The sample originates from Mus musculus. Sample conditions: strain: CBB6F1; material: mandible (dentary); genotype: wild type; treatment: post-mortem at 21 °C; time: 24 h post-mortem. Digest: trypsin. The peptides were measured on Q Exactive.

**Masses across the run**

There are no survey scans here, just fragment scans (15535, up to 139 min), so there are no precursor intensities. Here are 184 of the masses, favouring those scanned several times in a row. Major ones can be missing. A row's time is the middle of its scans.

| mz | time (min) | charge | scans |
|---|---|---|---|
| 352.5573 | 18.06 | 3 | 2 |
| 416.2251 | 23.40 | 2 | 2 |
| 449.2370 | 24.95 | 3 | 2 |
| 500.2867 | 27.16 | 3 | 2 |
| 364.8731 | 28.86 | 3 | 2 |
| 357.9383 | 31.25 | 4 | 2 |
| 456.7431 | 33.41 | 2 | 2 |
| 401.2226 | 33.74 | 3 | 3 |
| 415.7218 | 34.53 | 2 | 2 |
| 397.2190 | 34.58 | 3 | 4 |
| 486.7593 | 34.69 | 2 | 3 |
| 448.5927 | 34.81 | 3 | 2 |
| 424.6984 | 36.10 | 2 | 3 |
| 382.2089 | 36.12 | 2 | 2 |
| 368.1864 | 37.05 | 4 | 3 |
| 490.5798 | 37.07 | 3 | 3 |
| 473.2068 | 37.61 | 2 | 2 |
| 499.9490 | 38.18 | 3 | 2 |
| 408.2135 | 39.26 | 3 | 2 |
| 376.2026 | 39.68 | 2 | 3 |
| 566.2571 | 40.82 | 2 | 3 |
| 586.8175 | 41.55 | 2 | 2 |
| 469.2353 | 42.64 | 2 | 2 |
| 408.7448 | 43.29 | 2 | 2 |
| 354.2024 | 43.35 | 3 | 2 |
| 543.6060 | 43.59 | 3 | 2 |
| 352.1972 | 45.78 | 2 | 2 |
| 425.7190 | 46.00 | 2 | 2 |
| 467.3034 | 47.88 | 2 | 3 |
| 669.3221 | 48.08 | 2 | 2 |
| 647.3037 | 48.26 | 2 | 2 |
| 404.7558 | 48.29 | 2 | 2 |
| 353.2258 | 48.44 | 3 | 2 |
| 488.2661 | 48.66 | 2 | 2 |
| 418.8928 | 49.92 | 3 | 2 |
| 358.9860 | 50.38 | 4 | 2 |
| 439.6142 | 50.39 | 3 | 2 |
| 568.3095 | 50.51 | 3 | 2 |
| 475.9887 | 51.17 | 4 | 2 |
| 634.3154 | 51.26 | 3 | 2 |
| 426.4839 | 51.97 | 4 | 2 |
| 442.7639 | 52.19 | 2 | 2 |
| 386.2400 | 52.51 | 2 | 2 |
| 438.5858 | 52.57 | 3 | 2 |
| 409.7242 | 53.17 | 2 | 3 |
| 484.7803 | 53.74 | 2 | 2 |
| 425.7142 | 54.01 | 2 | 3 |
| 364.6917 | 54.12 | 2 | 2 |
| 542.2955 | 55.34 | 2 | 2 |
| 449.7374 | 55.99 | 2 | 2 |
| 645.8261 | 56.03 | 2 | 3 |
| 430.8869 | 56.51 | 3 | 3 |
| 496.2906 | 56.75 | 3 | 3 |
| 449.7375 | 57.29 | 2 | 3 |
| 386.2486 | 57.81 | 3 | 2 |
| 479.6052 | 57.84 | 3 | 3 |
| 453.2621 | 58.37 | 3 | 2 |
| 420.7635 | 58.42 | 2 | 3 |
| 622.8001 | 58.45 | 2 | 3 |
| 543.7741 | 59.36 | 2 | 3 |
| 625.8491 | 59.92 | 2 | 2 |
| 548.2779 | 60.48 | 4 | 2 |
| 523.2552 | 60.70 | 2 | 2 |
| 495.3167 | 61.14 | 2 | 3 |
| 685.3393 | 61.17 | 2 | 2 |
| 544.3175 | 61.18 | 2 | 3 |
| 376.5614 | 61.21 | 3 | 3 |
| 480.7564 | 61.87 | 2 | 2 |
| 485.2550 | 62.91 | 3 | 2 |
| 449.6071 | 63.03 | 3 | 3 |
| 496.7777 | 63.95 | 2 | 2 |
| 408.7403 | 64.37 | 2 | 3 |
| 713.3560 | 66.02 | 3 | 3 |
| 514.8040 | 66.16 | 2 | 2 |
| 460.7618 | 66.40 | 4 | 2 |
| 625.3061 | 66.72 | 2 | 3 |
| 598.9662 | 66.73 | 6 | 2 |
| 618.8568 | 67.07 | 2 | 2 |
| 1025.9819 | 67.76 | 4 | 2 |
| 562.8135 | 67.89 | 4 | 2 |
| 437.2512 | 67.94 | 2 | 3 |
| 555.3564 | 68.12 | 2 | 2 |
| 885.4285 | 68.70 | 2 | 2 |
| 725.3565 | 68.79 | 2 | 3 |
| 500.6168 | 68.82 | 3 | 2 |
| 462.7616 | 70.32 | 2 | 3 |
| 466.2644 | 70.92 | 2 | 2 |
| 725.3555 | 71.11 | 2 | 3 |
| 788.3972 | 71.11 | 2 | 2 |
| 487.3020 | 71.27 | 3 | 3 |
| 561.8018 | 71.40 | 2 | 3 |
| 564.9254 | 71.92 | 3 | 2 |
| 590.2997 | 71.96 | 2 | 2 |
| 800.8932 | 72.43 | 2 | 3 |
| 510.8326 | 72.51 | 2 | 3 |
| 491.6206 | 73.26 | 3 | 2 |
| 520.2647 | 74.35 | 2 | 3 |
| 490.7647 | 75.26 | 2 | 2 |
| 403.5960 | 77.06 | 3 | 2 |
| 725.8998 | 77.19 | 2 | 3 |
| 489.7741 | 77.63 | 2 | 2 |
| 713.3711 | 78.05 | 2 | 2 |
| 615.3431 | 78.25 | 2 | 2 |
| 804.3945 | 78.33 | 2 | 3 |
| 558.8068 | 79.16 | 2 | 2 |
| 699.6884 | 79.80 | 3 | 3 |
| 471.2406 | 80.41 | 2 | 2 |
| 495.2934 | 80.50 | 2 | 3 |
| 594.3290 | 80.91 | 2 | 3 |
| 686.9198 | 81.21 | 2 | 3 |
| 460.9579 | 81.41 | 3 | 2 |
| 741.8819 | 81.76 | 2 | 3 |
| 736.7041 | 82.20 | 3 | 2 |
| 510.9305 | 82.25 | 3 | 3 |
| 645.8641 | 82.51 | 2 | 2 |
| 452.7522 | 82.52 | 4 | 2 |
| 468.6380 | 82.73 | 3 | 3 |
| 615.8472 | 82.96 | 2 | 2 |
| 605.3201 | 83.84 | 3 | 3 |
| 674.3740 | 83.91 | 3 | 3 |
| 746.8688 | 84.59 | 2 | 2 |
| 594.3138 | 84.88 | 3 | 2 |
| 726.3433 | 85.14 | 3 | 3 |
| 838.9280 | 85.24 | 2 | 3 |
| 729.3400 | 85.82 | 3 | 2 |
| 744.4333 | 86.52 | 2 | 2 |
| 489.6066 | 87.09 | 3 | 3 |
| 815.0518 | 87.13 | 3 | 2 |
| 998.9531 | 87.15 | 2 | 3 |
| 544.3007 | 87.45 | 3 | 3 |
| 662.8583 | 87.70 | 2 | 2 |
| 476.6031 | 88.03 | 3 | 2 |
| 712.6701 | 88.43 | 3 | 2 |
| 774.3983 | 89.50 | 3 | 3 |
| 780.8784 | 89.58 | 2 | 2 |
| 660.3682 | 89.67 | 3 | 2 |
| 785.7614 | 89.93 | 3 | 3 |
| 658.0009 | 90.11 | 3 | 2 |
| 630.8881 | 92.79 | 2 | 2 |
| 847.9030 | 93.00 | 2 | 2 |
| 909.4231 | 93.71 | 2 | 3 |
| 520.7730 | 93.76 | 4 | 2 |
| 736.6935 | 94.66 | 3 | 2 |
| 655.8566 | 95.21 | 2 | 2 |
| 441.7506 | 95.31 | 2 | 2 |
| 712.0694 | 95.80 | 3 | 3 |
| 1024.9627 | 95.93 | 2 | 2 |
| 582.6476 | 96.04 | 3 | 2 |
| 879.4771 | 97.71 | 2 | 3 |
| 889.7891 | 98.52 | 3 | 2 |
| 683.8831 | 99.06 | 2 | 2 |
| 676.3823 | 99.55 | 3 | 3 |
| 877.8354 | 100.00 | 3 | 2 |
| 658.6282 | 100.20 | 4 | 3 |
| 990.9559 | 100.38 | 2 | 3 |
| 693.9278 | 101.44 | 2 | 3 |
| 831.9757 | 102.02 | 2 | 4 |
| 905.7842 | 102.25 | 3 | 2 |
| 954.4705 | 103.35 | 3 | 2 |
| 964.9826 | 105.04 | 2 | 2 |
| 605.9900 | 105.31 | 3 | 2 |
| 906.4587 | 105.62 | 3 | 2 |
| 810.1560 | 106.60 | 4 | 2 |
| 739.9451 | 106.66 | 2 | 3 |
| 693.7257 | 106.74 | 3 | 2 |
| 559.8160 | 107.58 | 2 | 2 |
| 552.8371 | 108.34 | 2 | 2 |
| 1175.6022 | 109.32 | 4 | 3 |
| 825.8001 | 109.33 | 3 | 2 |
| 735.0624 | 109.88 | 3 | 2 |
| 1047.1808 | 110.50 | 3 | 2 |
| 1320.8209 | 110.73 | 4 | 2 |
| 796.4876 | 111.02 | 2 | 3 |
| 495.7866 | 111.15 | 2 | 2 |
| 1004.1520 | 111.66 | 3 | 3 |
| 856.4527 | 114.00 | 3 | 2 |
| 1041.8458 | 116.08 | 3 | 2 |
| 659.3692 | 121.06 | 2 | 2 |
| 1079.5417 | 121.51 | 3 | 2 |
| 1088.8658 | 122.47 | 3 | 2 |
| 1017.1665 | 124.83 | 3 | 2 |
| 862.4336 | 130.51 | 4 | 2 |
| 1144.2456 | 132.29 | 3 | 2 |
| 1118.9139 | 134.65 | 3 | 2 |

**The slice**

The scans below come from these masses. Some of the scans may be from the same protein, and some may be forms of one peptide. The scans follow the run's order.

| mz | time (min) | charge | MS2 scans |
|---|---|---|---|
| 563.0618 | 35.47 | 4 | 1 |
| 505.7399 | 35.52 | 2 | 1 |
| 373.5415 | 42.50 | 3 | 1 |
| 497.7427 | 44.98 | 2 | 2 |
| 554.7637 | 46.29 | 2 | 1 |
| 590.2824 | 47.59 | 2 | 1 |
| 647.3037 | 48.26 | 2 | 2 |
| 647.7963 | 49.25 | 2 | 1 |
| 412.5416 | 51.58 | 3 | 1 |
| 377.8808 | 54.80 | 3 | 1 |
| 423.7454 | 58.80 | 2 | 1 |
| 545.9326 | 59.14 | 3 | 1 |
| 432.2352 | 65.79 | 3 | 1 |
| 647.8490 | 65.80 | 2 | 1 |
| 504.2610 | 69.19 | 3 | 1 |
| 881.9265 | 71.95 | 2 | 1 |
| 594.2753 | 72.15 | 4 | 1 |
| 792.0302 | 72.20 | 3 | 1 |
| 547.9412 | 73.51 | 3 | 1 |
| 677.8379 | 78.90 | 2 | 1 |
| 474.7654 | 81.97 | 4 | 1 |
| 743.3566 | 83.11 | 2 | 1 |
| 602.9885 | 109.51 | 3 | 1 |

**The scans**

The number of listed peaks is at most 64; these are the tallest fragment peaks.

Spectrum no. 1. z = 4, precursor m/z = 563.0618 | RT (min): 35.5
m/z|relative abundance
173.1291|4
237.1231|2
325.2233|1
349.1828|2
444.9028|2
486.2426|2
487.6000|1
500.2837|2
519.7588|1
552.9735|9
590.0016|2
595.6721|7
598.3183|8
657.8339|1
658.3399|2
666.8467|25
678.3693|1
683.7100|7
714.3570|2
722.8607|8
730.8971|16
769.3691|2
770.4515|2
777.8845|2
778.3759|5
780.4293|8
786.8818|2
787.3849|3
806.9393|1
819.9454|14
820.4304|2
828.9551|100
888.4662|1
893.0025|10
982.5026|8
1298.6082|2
Call: SITYKPVKHGRPGIGATHSSR - 99%
Peak assignments: [(349.18, "y3"), (486.24, "y4"), (982.50, "y10"), (598.32, "y12++"), (666.85, "y13++"), (444.90, "y13+++"), (730.90, "y14++"), (487.60, "y14+++"), (780.43, "y15++"), (828.96, "y16++"), (552.97, "y16+++"), (893.00, "y17++"), (595.67, "y17+++"), (683.71, "y19+++"), (658.34, "y13-NH3++"), (819.95, "y16-H2O++"), (173.13, "a2"), (325.22, "internal-KPV")]

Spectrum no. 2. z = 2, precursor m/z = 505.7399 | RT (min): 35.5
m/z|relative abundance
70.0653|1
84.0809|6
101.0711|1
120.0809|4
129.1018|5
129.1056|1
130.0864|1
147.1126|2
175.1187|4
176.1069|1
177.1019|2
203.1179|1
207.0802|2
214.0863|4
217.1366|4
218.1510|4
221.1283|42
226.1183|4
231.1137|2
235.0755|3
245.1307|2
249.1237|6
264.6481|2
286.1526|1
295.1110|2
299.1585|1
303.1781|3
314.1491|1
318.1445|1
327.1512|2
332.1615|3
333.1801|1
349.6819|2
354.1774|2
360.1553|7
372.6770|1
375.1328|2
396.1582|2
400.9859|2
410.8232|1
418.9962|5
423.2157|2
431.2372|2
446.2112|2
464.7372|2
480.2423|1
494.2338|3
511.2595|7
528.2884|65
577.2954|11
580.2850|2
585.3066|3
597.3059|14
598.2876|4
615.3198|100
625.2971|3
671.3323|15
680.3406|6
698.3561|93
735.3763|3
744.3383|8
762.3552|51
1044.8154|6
Call: TFM(+15.99)SPQQR - 99%
Peak assignments: [(175.12, "y1"), (303.18, "y2"), (431.24, "y3"), (528.29, "y4"), (264.65, "y4++"), (615.32, "y5"), (762.36, "y6"), (249.12, "b2"), (396.16, "b3"), (286.15, "y2-NH3"), (511.26, "y4-NH3"), (597.31, "y5-H2O"), (598.29, "y5-NH3"), (299.16, "y5-H2O++"), (698.36, "y6-CH4SO"), (744.34, "y6-H2O"), (372.68, "y6-H2O++"), (446.21, "y7-H2O++"), (231.11, "b2-H2O"), (332.16, "b3-CH4SO"), (221.13, "a2"), (207.08, "internal-M(+15.99)S-CO"), (226.12, "internal-PQ"), (235.08, "internal-M(+15.99)S"), (295.11, "internal-FM(+15.99)"), (354.18, "internal-PQQ"), (70.07, "imm(P)"), (101.07, "imm(Q)"), (120.08, "imm(F)")]

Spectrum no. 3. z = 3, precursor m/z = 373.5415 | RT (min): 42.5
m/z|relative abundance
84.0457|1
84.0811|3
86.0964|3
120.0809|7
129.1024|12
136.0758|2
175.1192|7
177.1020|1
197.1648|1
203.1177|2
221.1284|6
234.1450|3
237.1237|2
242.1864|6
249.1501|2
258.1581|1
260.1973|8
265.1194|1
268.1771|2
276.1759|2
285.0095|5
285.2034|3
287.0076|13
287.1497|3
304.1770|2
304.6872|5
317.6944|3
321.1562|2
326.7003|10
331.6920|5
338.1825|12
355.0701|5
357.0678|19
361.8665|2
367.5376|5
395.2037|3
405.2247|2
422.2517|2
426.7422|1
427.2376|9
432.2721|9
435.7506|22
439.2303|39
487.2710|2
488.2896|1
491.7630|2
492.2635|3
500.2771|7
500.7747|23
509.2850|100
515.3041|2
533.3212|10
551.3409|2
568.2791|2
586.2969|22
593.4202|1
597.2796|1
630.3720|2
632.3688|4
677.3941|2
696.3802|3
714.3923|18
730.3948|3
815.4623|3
Call: TFRKFTYR - 99%
Peak assignments: [(175.12, "y1"), (338.18, "y2"), (439.23, "y3"), (586.30, "y4"), (714.39, "y5"), (435.75, "y6++"), (509.29, "y7++"), (405.22, "b3"), (203.12, "b3++"), (533.32, "b4"), (321.16, "y2-NH3"), (696.38, "y5-H2O"), (426.74, "y6-H2O++"), (427.24, "y6-NH3++"), (500.28, "y7-H2O++"), (500.77, "y7-NH3++"), (515.30, "b4-H2O"), (258.16, "b4-H2O++"), (331.69, "b5-H2O++"), (221.13, "a2"), (367.54, "parent-H2O+++"), (237.12, "internal-TY-CO"), (265.12, "internal-TY"), (285.20, "internal-RK"), (304.18, "internal-FR"), (432.27, "internal-FRK"), (84.08, "imm(K-NH3)"), (120.08, "imm(F)"), (136.08, "imm(Y)")]

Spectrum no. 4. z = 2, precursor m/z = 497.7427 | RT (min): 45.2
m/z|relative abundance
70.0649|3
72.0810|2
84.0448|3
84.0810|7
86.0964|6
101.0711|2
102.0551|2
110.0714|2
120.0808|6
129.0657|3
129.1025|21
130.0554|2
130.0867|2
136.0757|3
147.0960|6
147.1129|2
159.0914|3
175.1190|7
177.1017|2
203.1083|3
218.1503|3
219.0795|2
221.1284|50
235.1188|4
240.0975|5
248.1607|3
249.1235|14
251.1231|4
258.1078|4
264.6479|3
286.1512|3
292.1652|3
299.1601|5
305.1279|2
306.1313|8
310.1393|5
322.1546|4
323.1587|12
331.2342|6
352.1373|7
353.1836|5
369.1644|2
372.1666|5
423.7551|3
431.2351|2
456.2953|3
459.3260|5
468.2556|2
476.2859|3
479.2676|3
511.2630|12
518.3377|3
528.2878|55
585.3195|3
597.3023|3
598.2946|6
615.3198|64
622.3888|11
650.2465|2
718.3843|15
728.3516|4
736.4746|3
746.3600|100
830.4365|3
Relative to scan 2, this peptide measures about 15.99 Da lighter. The peaks in common include scan 2's b2, y1, y3, y4, y4++ and y5. Moved by the same mass: scan 2's y6 to 746.36.
Call: TFMSPQQR - 99%
Peak assignments: [(175.12, "y1"), (431.24, "y3"), (528.29, "y4"), (264.65, "y4++"), (615.32, "y5"), (746.36, "y6"), (249.12, "b2"), (286.15, "y2-NH3"), (511.26, "y4-NH3"), (598.29, "y5-NH3"), (299.16, "y5-H2O++"), (728.35, "y6-H2O"), (221.13, "a2"), (219.08, "internal-MS"), (70.06, "imm(P)"), (84.04, "imm(Q-NH3)"), (101.07, "imm(Q)"), (120.08, "imm(F)")]

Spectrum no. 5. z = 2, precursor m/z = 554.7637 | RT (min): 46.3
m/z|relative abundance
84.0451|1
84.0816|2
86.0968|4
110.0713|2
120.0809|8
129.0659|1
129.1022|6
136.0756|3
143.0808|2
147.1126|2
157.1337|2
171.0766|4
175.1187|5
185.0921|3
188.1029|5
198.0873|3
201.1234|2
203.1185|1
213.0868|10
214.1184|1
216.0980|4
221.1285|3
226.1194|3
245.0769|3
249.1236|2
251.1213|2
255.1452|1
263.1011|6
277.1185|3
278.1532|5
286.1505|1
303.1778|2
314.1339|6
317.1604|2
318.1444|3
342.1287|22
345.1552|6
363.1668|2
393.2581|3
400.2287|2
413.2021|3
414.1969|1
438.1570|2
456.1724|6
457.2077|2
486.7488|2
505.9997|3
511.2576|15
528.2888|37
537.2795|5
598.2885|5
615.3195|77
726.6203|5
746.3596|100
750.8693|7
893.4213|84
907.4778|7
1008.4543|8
Against scan 4, this peptide measures about 114.04 Da heavier. Shared peaks include that scan's y1, y4, y5 and y6. Shifted by that mass: scan 4's b2 to 363.17 (b3 here).
Call: NTFMSPQQR - 99%
Peak assignments: [(175.12, "y1"), (303.18, "y2"), (528.29, "y4"), (615.32, "y5"), (746.36, "y6"), (893.42, "y7"), (216.10, "b2"), (363.17, "b3"), (286.15, "y2-NH3"), (511.26, "y4-NH3"), (598.29, "y5-NH3"), (198.09, "b2-H2O"), (345.16, "b3-H2O"), (188.10, "a2"), (185.09, "internal-SP"), (221.13, "internal-TF-CO"), (226.12, "internal-PQ"), (249.12, "internal-TF"), (84.05, "imm(Q-NH3)"), (120.08, "imm(F)")]

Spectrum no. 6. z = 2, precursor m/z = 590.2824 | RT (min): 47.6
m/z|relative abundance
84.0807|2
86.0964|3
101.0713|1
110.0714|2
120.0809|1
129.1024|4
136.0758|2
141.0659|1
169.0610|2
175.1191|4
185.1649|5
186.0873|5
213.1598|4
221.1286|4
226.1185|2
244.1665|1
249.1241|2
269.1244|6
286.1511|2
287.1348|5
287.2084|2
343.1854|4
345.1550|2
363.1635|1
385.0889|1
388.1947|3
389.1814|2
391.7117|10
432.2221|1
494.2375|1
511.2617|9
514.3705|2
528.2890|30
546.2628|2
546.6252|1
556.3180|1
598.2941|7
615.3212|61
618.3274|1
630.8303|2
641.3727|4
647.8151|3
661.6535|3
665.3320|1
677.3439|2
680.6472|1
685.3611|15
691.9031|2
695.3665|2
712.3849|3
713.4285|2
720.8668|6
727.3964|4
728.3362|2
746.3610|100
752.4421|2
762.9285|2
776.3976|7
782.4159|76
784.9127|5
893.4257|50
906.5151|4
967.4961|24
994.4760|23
Relative to scan 5, the neutral mass is about 71.04 Da heavier. The peaks in common include scan 5's y1, y4, y5, y6 and y7. Shifted by that mass: scan 5's b2 to 287.13 (b3 here).
Call: ANTFMSPQQR - 99%
Peak assignments: [(175.12, "y1"), (528.29, "y4"), (615.32, "y5"), (746.36, "y6"), (893.43, "y7"), (994.48, "y8"), (186.09, "b2"), (287.13, "b3"), (286.15, "y2-NH3"), (511.26, "y4-NH3"), (598.29, "y5-NH3"), (169.06, "b2-NH3"), (269.12, "b3-H2O"), (221.13, "internal-TF-CO"), (226.12, "internal-PQ"), (249.12, "internal-TF"), (345.16, "internal-NTF-H2O"), (363.16, "internal-NTF"), (101.07, "imm(Q)"), (120.08, "imm(F)")]

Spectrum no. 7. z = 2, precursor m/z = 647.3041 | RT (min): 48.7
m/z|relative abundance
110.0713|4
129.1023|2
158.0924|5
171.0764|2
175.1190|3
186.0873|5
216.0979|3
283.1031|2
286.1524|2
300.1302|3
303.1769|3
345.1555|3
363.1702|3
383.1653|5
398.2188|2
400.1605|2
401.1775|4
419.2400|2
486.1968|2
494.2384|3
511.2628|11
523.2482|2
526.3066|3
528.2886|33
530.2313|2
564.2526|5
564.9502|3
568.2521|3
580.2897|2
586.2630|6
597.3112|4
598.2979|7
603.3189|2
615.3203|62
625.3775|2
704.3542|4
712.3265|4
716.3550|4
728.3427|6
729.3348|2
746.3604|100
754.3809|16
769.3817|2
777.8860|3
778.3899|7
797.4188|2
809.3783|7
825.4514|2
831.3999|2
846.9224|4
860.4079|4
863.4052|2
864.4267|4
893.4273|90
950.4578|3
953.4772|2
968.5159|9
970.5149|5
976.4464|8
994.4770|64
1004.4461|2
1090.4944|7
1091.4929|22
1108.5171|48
Relative to scan 6, this peptide measures about 114.04 Da heavier. The peaks in common include that scan's y1, y4, y5, y6, y7 and y8. Shifted by that mass: scan 6's b2 to 300.13 (b3 here), b3 to 401.18 (b4 here).
Call: NANTFMSPQQR - 99%
Peak assignments: [(175.12, "y1"), (303.18, "y2"), (528.29, "y4"), (615.32, "y5"), (746.36, "y6"), (893.43, "y7"), (994.48, "y8"), (1108.52, "y9"), (186.09, "b2"), (300.13, "b3"), (401.18, "b4"), (286.15, "y2-NH3"), (511.26, "y4-NH3"), (597.31, "y5-H2O"), (598.30, "y5-NH3"), (729.33, "y6-NH3"), (1091.49, "y9-NH3"), (283.10, "b3-NH3"), (383.17, "b4-H2O"), (530.23, "b5-H2O"), (158.09, "a2"), (216.10, "internal-NT")]

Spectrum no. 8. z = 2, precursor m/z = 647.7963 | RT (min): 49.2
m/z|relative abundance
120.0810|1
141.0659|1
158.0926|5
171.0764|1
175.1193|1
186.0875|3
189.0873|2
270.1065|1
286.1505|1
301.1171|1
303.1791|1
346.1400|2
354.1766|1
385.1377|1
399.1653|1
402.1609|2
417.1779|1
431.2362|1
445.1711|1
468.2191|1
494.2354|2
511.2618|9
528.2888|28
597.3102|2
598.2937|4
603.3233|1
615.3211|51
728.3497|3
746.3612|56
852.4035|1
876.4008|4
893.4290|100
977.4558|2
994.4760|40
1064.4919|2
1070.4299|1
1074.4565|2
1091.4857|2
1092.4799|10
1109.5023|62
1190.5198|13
Against scan 7, the neutral mass is about 0.98 Da heavier. Shared peaks include that scan's b2, y1, y2, y4, y5, y6, y7 and y8. Moved by the same mass: scan 7's b3 to 301.12, b4 to 402.16, y9 to 1109.50.
Call: NAN(+0.98)TFMSPQQR - 99%
Peak assignments: [(175.12, "y1"), (303.18, "y2"), (431.24, "y3"), (528.29, "y4"), (615.32, "y5"), (746.36, "y6"), (893.43, "y7"), (994.48, "y8"), (1109.50, "y9"), (186.09, "b2"), (301.12, "b3"), (402.16, "b4"), (286.15, "y2-NH3"), (511.26, "y4-NH3"), (597.31, "y5-H2O"), (598.29, "y5-NH3"), (728.35, "y6-H2O"), (876.40, "y7-NH3"), (977.46, "y8-NH3"), (1091.49, "y9-H2O"), (1092.48, "y9-NH3"), (385.14, "b4-NH3"), (158.09, "a2"), (354.18, "internal-PQQ"), (120.08, "imm(F)")]

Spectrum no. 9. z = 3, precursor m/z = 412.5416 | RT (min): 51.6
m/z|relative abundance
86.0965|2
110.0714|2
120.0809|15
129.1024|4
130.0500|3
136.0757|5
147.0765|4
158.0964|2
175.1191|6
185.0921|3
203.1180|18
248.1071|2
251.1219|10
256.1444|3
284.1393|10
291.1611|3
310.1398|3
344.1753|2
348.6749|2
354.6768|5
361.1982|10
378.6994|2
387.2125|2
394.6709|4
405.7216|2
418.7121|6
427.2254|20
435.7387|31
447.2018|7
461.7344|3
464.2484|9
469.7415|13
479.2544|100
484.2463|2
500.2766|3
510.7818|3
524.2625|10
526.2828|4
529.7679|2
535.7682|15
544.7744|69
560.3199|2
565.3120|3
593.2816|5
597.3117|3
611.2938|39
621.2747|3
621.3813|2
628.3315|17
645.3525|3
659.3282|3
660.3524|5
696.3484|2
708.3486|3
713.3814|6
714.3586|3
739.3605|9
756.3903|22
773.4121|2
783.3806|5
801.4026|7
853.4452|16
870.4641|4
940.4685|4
Call: FMSPQQRWR - 99%
Peak assignments: [(175.12, "y1"), (361.20, "y2"), (645.35, "y4"), (773.41, "y5"), (387.21, "y5++"), (870.46, "y6"), (435.74, "y6++"), (479.25, "y7++"), (544.77, "y8++"), (344.18, "y2-NH3"), (500.28, "y3-NH3"), (628.33, "y4-NH3"), (756.39, "y5-NH3"), (378.70, "y5-NH3++"), (853.45, "y6-NH3"), (427.23, "y6-NH3++"), (940.47, "y7-NH3"), (535.77, "y8-H2O++"), (251.12, "a2"), (185.09, "internal-SP"), (120.08, "imm(F)")]

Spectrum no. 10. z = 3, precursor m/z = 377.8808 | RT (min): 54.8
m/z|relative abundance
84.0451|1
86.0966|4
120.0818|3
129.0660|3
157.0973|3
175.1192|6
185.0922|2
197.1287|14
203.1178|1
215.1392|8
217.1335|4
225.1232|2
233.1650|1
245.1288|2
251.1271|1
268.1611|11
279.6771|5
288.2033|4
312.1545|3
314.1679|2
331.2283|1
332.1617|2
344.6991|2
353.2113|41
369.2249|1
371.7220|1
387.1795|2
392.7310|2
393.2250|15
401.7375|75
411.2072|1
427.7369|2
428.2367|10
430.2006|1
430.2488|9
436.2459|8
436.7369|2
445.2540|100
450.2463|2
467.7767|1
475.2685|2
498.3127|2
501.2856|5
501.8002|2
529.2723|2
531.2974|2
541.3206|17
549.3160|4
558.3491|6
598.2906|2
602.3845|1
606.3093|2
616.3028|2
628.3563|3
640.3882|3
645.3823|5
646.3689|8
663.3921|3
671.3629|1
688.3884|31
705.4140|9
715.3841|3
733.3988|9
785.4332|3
Call: EISPFINRR - 99%
Peak assignments: [(175.12, "y1"), (558.35, "y4"), (279.68, "y4++"), (705.41, "y5"), (353.21, "y5++"), (401.74, "y6++"), (268.16, "y6+++"), (445.25, "y7++"), (501.80, "y8++"), (428.24, "y3-NH3"), (541.32, "y4-NH3"), (688.39, "y5-NH3"), (344.70, "y5-NH3++"), (393.23, "y6-NH3++"), (436.25, "y7-H2O++"), (436.74, "y7-NH3++"), (225.12, "b2-H2O"), (312.15, "b3-H2O"), (215.14, "a2"), (157.10, "internal-SP-CO"), (185.09, "internal-SP"), (217.13, "internal-PF-CO"), (245.13, "internal-PF"), (332.16, "internal-SPF"), (628.36, "internal-PFINR"), (84.05, "imm(E-H2O)"), (86.10, "imm(L/I)"), (120.08, "imm(F)")]

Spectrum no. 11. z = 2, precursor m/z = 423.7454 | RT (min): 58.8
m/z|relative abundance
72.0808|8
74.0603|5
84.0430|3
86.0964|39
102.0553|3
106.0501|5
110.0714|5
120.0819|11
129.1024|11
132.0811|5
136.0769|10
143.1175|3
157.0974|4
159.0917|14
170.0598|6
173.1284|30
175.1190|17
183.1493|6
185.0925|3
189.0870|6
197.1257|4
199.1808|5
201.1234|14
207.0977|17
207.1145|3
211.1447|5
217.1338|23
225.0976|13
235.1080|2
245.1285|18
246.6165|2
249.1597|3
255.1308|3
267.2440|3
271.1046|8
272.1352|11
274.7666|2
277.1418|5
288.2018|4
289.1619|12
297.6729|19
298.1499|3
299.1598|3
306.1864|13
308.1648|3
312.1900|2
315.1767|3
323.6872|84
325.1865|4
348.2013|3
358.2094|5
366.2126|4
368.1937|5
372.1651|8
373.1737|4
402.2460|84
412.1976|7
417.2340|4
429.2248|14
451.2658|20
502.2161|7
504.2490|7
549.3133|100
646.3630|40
Call: ISPFINR - 98%
Peak assignments: [(175.12, "y1"), (289.16, "y2"), (402.25, "y3"), (549.31, "y4"), (646.36, "y5"), (323.69, "y5++"), (201.12, "b2"), (272.14, "y2-NH3"), (315.18, "y5-NH3++"), (173.13, "a2"), (157.10, "internal-SP-CO"), (185.09, "internal-SP"), (217.13, "internal-PF-CO"), (245.13, "internal-PF"), (358.21, "internal-PFI"), (86.10, "imm(L/I)"), (120.08, "imm(F)")]

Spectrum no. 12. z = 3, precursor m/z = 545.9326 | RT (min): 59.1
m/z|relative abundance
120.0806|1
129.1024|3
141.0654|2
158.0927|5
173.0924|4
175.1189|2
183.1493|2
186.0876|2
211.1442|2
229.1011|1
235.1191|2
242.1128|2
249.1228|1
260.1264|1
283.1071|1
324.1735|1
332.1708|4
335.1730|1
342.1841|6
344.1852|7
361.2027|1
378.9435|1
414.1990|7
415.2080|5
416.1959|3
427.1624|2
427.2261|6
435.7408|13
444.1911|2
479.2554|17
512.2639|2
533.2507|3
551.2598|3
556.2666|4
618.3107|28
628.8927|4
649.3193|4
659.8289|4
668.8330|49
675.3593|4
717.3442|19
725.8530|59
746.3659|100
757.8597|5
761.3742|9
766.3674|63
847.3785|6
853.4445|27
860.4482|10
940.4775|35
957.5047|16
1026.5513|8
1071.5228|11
Against scan 7, the neutral mass is about 342.18 Da heavier. Recurring here: that scan's b2 and y1. Shifted by that mass: scan 7's y5 to 957.50 (y7 here).
Call: NANTFMSPQQRWR - 99%
Peak assignments: [(175.12, "y1"), (361.20, "y2"), (435.74, "y6++"), (957.50, "y7"), (479.26, "y7++"), (618.31, "y9++"), (668.83, "y10++"), (725.85, "y11++"), (761.37, "y12++"), (186.09, "b2"), (853.44, "y6-NH3"), (427.23, "y6-NH3++"), (940.48, "y7-NH3"), (1071.52, "y8-NH3"), (659.83, "y10-H2O++"), (717.34, "y11-NH3++"), (283.11, "b3-NH3"), (158.09, "a2"), (249.12, "internal-TF"), (444.19, "internal-MSPQ"), (120.08, "imm(F)")]

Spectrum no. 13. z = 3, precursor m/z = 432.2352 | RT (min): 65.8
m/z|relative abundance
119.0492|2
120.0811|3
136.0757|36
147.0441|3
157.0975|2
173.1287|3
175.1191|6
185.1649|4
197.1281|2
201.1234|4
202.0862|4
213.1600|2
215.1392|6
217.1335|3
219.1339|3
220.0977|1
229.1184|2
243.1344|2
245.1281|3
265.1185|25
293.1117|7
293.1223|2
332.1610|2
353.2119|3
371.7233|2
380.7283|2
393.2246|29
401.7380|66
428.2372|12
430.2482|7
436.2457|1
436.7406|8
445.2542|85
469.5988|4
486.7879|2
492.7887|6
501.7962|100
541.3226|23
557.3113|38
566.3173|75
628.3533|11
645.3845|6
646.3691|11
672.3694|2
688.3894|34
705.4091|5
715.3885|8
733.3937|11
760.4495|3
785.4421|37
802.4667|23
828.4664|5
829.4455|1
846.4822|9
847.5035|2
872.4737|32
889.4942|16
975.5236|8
Compared with scan 10, this peptide measures about 163.06 Da heavier. Recurring here: that scan's y1, y5, y5++, y6++ and y8++.
Call: YEISPFINRR - 98%
Peak assignments: [(175.12, "y1"), (705.41, "y5"), (353.21, "y5++"), (802.47, "y6"), (401.74, "y6++"), (889.49, "y7"), (501.80, "y8++"), (566.32, "y9++"), (293.11, "b2"), (428.24, "y3-NH3"), (541.32, "y4-NH3"), (688.39, "y5-NH3"), (785.44, "y6-NH3"), (393.22, "y6-NH3++"), (872.47, "y7-NH3"), (436.25, "y7-H2O++"), (436.74, "y7-NH3++"), (492.79, "y8-H2O++"), (557.31, "y9-H2O++"), (265.12, "a2"), (173.13, "internal-IS-CO"), (201.12, "internal-IS"), (215.14, "internal-EI-CO"), (217.13, "internal-PF-CO"), (243.13, "internal-EI"), (245.13, "internal-PF"), (332.16, "internal-SPF"), (628.35, "internal-PFINR"), (120.08, "imm(F)"), (136.08, "imm(Y)")]

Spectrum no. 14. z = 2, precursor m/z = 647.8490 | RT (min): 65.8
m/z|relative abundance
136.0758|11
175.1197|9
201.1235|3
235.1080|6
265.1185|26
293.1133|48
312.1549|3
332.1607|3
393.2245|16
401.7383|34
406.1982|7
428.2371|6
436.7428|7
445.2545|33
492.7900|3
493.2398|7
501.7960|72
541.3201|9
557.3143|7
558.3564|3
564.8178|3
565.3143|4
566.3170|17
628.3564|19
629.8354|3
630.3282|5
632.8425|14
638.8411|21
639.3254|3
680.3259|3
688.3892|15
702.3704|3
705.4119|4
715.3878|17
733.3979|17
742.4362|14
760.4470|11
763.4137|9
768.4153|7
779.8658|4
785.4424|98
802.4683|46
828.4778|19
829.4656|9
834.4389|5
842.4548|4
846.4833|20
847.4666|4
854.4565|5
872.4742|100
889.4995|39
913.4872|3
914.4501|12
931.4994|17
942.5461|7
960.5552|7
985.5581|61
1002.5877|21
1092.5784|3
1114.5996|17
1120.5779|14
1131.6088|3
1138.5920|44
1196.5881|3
The same neutral mass as scan 13, in a different charge state and at about the same time. Recurring here: that scan's b2, y1, y5, y6, y6++, y7, y8++ and y9++.
Call: YEISPFINRR - 99%
Peak assignments: [(175.12, "y1"), (705.41, "y5"), (802.47, "y6"), (401.74, "y6++"), (889.50, "y7"), (1002.59, "y8"), (501.80, "y8++"), (566.32, "y9++"), (293.11, "b2"), (406.20, "b3"), (1120.58, "b9"), (428.24, "y3-NH3"), (541.32, "y4-NH3"), (688.39, "y5-NH3"), (785.44, "y6-NH3"), (393.22, "y6-NH3++"), (872.47, "y7-NH3"), (436.74, "y7-NH3++"), (985.56, "y8-NH3"), (492.79, "y8-H2O++"), (1114.60, "y9-NH3"), (557.31, "y9-H2O++"), (265.12, "a2"), (1092.58, "a9"), (638.84, "parent-H2O++"), (201.12, "internal-IS"), (332.16, "internal-SPF"), (628.36, "internal-PFINR"), (136.08, "imm(Y)")]

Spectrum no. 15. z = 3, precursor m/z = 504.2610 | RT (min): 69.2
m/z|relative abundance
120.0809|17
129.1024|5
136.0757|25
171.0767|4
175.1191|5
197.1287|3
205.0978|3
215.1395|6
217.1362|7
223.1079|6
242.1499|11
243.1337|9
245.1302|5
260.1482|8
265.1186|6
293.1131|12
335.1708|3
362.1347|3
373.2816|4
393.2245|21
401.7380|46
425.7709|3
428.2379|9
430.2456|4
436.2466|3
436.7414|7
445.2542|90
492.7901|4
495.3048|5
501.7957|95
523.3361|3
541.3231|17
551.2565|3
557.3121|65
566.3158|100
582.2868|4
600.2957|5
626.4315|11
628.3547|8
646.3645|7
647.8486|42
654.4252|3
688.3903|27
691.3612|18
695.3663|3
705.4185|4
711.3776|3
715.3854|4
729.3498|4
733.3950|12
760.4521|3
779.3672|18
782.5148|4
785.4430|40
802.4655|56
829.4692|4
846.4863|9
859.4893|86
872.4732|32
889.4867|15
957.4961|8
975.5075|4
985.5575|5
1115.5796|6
Relative to scan 13, the neutral mass is about 216.08 Da heavier. Shared peaks include that scan's y1, y5, y6, y6++, y7, y8++ and y9++.
Call: ESYEISPFINRR - 99%
Peak assignments: [(175.12, "y1"), (705.42, "y5"), (802.47, "y6"), (401.74, "y6++"), (889.49, "y7"), (501.80, "y8++"), (566.32, "y9++"), (647.85, "y10++"), (691.36, "y11++"), (428.24, "y3-NH3"), (541.32, "y4-NH3"), (688.39, "y5-NH3"), (785.44, "y6-NH3"), (393.22, "y6-NH3++"), (872.47, "y7-NH3"), (436.25, "y7-H2O++"), (436.74, "y7-NH3++"), (985.56, "y8-NH3"), (492.79, "y8-H2O++"), (557.31, "y9-H2O++"), (362.13, "b3-H2O"), (215.14, "internal-EI-CO"), (243.13, "internal-EI"), (245.13, "internal-PF"), (265.12, "internal-YE-CO"), (293.11, "internal-YE"), (628.35, "internal-PFINR"), (120.08, "imm(F)"), (136.08, "imm(Y)")]

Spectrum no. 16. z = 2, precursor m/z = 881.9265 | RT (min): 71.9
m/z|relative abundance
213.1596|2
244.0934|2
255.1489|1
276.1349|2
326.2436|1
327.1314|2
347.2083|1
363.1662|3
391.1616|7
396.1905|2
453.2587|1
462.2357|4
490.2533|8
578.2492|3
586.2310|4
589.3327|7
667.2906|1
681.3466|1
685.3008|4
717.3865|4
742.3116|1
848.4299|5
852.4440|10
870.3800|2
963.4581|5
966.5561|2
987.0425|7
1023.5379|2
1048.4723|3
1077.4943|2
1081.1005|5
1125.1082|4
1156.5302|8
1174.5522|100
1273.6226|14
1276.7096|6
Call: VDAGFVPNDMQVGQTGK - 99%
Peak assignments: [(589.33, "y6"), (717.39, "y7"), (848.43, "y8"), (963.46, "y9"), (1077.49, "y10"), (1174.55, "y11"), (1273.62, "y12"), (244.09, "internal-DAG"), (276.13, "internal-AGF"), (327.13, "internal-PND"), (391.16, "internal-DAGF"), (586.23, "internal-PNDMQ"), (685.30, "internal-PNDMQV")]

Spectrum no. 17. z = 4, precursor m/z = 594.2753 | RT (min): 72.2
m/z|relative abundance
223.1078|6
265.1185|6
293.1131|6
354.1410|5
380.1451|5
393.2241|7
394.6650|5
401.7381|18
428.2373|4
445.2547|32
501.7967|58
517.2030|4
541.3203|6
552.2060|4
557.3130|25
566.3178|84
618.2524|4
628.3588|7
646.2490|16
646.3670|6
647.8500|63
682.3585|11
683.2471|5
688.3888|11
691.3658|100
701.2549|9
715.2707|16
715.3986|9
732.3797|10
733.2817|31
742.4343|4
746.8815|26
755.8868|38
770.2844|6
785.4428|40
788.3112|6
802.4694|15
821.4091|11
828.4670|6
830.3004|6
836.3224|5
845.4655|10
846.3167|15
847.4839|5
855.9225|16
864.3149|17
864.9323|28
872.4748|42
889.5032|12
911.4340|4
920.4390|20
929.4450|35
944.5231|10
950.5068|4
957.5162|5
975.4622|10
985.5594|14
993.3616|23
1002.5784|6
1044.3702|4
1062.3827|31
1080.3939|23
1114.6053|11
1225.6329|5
Relative to scan 15, the neutral mass is about 863.31 Da heavier. Shared peaks include that scan's y6, y6++, y7, y8++, y9++, y10++ and y11++.
Call: YESHESMESYEISPFINRR - 99%
Peak assignments: [(802.47, "y6"), (401.74, "y6++"), (889.50, "y7"), (1002.58, "y8"), (501.80, "y8++"), (566.32, "y9++"), (647.85, "y10++"), (691.37, "y11++"), (755.89, "y12++"), (821.41, "y13++"), (864.93, "y14++"), (929.45, "y15++"), (293.11, "b2"), (380.15, "b3"), (517.20, "b4"), (646.25, "b5"), (733.28, "b6"), (864.31, "b7"), (993.36, "b8"), (1080.39, "b9"), (428.24, "y3-NH3"), (541.32, "y4-NH3"), (688.39, "y5-NH3"), (785.44, "y6-NH3"), (393.22, "y6-NH3++"), (872.47, "y7-NH3"), (985.56, "y8-NH3"), (1114.61, "y9-NH3"), (557.31, "y9-H2O++"), (682.36, "y11-H2O++"), (746.88, "y12-H2O++"), (855.92, "y14-H2O++"), (920.44, "y15-H2O++"), (715.27, "b6-H2O"), (846.32, "b7-H2O"), (1062.38, "b9-H2O"), (265.12, "a2"), (618.25, "a5"), (836.32, "a7"), (354.14, "internal-ESH"), (628.36, "internal-PFINR")]

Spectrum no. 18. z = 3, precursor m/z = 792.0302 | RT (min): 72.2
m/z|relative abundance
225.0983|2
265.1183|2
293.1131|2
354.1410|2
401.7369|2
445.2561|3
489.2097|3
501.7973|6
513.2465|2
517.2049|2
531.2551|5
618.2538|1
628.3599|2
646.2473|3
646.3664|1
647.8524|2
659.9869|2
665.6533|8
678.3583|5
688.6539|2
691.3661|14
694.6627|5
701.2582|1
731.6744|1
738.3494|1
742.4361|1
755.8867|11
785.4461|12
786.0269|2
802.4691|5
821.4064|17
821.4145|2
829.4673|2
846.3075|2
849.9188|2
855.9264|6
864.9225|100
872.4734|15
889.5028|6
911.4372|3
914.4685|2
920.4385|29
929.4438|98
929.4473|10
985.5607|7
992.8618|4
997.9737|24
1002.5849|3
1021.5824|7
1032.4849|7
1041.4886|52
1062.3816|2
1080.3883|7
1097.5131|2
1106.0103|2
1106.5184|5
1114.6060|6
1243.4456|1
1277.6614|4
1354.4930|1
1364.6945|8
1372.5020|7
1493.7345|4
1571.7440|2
Same neutral mass as scan 17, in a different charge state and at about the same time. Recurring here: that scan's y8, y8++, y10++, y11++, y12++, y13++, y14++ and y15++.
Call: YESHESMESYEISPFINRR - 99%
Peak assignments: [(802.47, "y6"), (401.74, "y6++"), (889.50, "y7"), (1002.58, "y8"), (501.80, "y8++"), (647.85, "y10++"), (691.37, "y11++"), (755.89, "y12++"), (821.41, "y13++"), (864.92, "y14++"), (929.44, "y15++"), (997.97, "y16++"), (665.65, "y16+++"), (1041.49, "y17++"), (694.66, "y17+++"), (1106.01, "y18++"), (293.11, "b2"), (517.20, "b4"), (646.25, "b5"), (1080.39, "b9"), (1372.50, "b11"), (785.45, "y6-NH3"), (872.47, "y7-NH3"), (985.56, "y8-NH3"), (1114.61, "y9-NH3"), (1277.66, "y10-NH3"), (1364.69, "y11-NH3"), (1493.73, "y12-NH3"), (920.44, "y15-H2O++"), (1032.48, "y17-H2O++"), (846.31, "b7-H2O"), (1062.38, "b9-H2O"), (1354.49, "b11-H2O"), (265.12, "a2"), (489.21, "a4"), (618.25, "a5"), (786.03, "parent-H2O+++"), (225.10, "internal-SH"), (354.14, "internal-ESH"), (628.36, "internal-PFINR"), (1106.52, "y18++ isotope")]

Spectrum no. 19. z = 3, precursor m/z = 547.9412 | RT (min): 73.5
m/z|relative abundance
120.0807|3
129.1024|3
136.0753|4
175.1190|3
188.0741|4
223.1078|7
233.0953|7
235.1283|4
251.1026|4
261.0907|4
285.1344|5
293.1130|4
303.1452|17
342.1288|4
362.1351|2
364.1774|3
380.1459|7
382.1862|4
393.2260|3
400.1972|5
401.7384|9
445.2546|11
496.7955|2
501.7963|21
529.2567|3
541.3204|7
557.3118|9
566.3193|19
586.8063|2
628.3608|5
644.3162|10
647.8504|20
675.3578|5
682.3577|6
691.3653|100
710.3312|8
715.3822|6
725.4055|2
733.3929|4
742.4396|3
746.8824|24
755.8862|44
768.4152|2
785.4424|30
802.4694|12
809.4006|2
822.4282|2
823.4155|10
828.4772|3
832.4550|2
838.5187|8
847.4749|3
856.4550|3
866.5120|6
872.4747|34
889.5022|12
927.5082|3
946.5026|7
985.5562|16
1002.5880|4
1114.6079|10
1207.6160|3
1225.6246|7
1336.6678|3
Against scan 15, this peptide measures about 131.04 Da heavier. Shared peaks include scan 15's y1, y6, y6++, y7, y8++, y9++, y10++ and y11++.
Call: MESYEISPFINRR - 99%
Peak assignments: [(175.12, "y1"), (802.47, "y6"), (401.74, "y6++"), (889.50, "y7"), (1002.59, "y8"), (501.80, "y8++"), (566.32, "y9++"), (647.85, "y10++"), (691.37, "y11++"), (755.89, "y12++"), (261.09, "b2"), (541.32, "y4-NH3"), (785.44, "y6-NH3"), (393.23, "y6-NH3++"), (872.47, "y7-NH3"), (985.56, "y8-NH3"), (1114.61, "y9-NH3"), (557.31, "y9-H2O++"), (682.36, "y11-H2O++"), (746.88, "y12-H2O++"), (233.10, "a2"), (223.11, "internal-SY-CO"), (251.10, "internal-SY"), (293.11, "internal-YE"), (362.14, "internal-ESY-H2O"), (380.15, "internal-ESY"), (628.36, "internal-PFINR"), (120.08, "imm(F)"), (136.08, "imm(Y)")]

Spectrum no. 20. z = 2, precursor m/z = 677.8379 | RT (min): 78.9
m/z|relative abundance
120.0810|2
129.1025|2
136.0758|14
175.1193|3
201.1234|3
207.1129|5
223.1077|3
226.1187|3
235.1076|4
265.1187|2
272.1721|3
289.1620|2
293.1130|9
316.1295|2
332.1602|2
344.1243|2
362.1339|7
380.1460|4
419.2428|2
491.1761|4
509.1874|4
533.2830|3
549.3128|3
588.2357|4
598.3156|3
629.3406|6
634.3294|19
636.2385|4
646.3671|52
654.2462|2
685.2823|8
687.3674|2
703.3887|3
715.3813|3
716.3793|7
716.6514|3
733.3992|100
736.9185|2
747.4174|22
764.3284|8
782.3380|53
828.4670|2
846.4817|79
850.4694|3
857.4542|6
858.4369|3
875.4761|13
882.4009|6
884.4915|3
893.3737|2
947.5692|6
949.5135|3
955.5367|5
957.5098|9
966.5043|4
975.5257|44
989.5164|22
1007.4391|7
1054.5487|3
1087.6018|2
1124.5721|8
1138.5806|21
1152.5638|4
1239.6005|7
Relative to scan 15, this peptide measures about 156.10 Da lighter. Shared peaks include that scan's y1. Shifted by that mass: scan 15's y5 to 549.31 (y4 here), y6 to 646.37 (y5 here), y7 to 733.40 (y6 here).
Call: ESYEISPFINR - 99%
Peak assignments: [(175.12, "y1"), (289.16, "y2"), (549.31, "y4"), (646.37, "y5"), (733.40, "y6"), (846.48, "y7"), (975.53, "y8"), (1138.58, "y9"), (380.15, "b3"), (509.19, "b4"), (629.34, "y5-NH3"), (716.38, "y6-NH3"), (828.47, "y7-H2O"), (957.51, "y8-H2O"), (362.13, "b3-H2O"), (491.18, "b4-H2O"), (201.12, "internal-IS"), (265.12, "internal-YE-CO"), (293.11, "internal-YE"), (332.16, "internal-SPF"), (120.08, "imm(F)"), (136.08, "imm(Y)")]

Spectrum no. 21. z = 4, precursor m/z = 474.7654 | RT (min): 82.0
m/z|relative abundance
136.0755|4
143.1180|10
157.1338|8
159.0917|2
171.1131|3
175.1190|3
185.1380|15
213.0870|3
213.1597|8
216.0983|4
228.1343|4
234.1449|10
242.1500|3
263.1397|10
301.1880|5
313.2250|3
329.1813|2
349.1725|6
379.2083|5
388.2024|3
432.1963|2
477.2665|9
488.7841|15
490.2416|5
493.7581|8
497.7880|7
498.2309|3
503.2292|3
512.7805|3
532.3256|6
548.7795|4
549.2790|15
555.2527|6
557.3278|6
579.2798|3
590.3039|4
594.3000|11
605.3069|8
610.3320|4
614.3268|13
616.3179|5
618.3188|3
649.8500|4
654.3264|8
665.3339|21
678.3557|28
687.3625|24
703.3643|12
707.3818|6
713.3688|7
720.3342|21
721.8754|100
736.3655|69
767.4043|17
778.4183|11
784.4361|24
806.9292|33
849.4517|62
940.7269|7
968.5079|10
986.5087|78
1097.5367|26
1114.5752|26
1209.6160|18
Call: IAVGISGAIQHLAGMKDSK - 99%
Peak assignments: [(234.14, "y2"), (349.17, "y3"), (477.27, "y4"), (665.33, "y6"), (736.37, "y7"), (849.45, "y8"), (986.51, "y9"), (493.76, "y9++"), (1114.58, "y10"), (614.33, "y11++"), (649.85, "y12++"), (678.36, "y13++"), (721.88, "y14++"), (778.42, "y15++"), (806.93, "y16++"), (968.51, "y9-H2O"), (1097.54, "y10-NH3"), (548.78, "y10-H2O++"), (549.28, "y10-NH3++"), (713.37, "y14-NH3++"), (157.13, "a2"), (143.12, "internal-AV-CO"), (171.11, "internal-AV"), (216.10, "internal-SGA"), (228.13, "internal-AVG"), (242.15, "internal-IQ"), (329.18, "internal-ISGA"), (379.21, "internal-IQH"), (388.20, "internal-AGMK")]

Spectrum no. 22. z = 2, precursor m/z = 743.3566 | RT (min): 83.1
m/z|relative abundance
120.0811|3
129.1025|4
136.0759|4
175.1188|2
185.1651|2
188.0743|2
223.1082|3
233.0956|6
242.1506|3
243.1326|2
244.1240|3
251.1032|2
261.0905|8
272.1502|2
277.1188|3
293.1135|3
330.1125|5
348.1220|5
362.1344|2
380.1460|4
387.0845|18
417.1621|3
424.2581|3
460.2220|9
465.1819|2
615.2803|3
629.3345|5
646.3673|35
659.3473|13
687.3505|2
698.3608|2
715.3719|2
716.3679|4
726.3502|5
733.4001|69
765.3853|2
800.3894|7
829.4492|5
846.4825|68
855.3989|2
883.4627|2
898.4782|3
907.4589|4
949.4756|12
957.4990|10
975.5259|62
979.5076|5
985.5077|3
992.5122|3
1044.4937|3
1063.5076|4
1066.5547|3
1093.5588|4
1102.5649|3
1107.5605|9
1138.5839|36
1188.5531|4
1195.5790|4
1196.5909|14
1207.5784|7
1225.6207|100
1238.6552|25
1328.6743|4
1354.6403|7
Relative to scan 20, the neutral mass is about 131.04 Da heavier. Shared peaks include that scan's y1, y5, y6, y7, y8 and y9.
Call: MESYEISPFINR - 99%
Peak assignments: [(175.12, "y1"), (646.37, "y5"), (733.40, "y6"), (846.48, "y7"), (975.53, "y8"), (1138.58, "y9"), (1225.62, "y10"), (261.09, "b2"), (348.12, "b3"), (629.33, "y5-NH3"), (716.37, "y6-NH3"), (829.45, "y7-NH3"), (330.11, "b3-H2O"), (233.10, "a2"), (223.11, "internal-SY-CO"), (243.13, "internal-EI"), (251.10, "internal-SY"), (293.11, "internal-YE"), (362.13, "internal-ESY-H2O"), (380.15, "internal-ESY"), (120.08, "imm(F)"), (136.08, "imm(Y)")]

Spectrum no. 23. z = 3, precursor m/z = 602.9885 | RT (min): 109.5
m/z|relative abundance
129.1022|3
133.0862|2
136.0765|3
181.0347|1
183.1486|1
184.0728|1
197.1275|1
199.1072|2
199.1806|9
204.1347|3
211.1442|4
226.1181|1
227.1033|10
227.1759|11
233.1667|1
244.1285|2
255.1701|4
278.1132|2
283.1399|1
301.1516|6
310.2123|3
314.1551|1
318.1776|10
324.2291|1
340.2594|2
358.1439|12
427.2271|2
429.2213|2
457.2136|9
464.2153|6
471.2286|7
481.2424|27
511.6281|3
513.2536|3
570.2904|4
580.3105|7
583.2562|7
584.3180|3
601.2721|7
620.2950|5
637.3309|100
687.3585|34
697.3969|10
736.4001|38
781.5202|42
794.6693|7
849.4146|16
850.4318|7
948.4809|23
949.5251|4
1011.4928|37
Call: IILPEMVGSMVGVYNGK - 99%
Peak assignments: [(204.13, "y2"), (318.18, "y3"), (481.24, "y4"), (580.31, "y5"), (637.33, "y6"), (736.40, "y7"), (1011.49, "y10"), (227.18, "b2"), (340.26, "b3"), (697.40, "b6"), (129.10, "y1-H2O"), (301.15, "y3-NH3"), (464.22, "y4-NH3"), (199.18, "a2"), (183.15, "internal-LP-CO"), (199.11, "internal-PE-CO"), (211.14, "internal-LP"), (226.12, "internal-VGS-H2O"), (227.10, "internal-PE"), (244.13, "internal-VGS"), (278.11, "internal-YN"), (324.23, "internal-ILP"), (358.14, "internal-PEM"), (457.21, "internal-PEMV"), (471.23, "internal-LPEM"), (136.08, "imm(Y)")]

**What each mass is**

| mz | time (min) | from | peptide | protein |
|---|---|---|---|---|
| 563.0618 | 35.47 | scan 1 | SITYKPVKHGRPGIGATHSSR | Rps15 |
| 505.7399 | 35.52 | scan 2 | TFM(+15.99)SPQQR | Mgp |
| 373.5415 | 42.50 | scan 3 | TFRKFTYR | Rps15 |
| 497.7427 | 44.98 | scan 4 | TFMSPQQR | Mgp |
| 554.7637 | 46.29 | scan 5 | NTFMSPQQR | Mgp |
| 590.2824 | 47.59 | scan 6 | ANTFMSPQQR | Mgp |
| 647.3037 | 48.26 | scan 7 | NANTFMSPQQR | Mgp |
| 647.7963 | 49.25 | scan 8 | NAN(+0.98)TFMSPQQR | Mgp |
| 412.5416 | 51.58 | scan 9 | FMSPQQRWR | Mgp |
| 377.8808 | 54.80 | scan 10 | EISPFINRR | Mgp |
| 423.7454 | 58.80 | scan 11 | ISPFINR | Mgp |
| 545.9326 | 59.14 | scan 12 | NANTFMSPQQRWR | Mgp |
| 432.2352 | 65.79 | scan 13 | YEISPFINRR | Mgp |
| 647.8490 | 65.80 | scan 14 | YEISPFINRR | Mgp |
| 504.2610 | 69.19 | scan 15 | ESYEISPFINRR | Mgp |
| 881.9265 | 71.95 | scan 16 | VDAGFVPNDMQVGQTGK | Etfa |
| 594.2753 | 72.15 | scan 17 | YESHESMESYEISPFINRR | Mgp |
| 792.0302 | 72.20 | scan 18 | YESHESMESYEISPFINRR | Mgp |
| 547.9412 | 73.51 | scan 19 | MESYEISPFINRR | Mgp |
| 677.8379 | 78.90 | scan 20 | ESYEISPFINR | Mgp |
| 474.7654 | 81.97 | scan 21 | IAVGISGAIQHLAGMKDSK | Etfa |
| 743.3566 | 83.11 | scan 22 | MESYEISPFINR | Mgp |
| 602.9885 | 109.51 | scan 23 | IILPEMVGSMVGVYNGK | Rps15 |

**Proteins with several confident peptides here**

- Scans 1, 3 and 23: 3 peptides of Small ribosomal subunit protein uS19 (Rps15, P62843). These scans cover residues 11-18, 84-100 and 120-140 of its 145 residues.
- Scans 2, 4, 5, 6, 7, 8, 9, 10, 11, 12, 13, 14, 15, 17, 18, 19, 20 and 22: 14 peptides of Matrix Gla protein (Mgp, P19788). These scans cover residues 20-51 of its 104 residues.
- Scans 16 and 21: 2 peptides of Electron transfer flavoprotein subunit alpha, mitochondrial (Etfa, Q99LC5). These scans cover residues 252-268 and 276-294 of its 333 residues.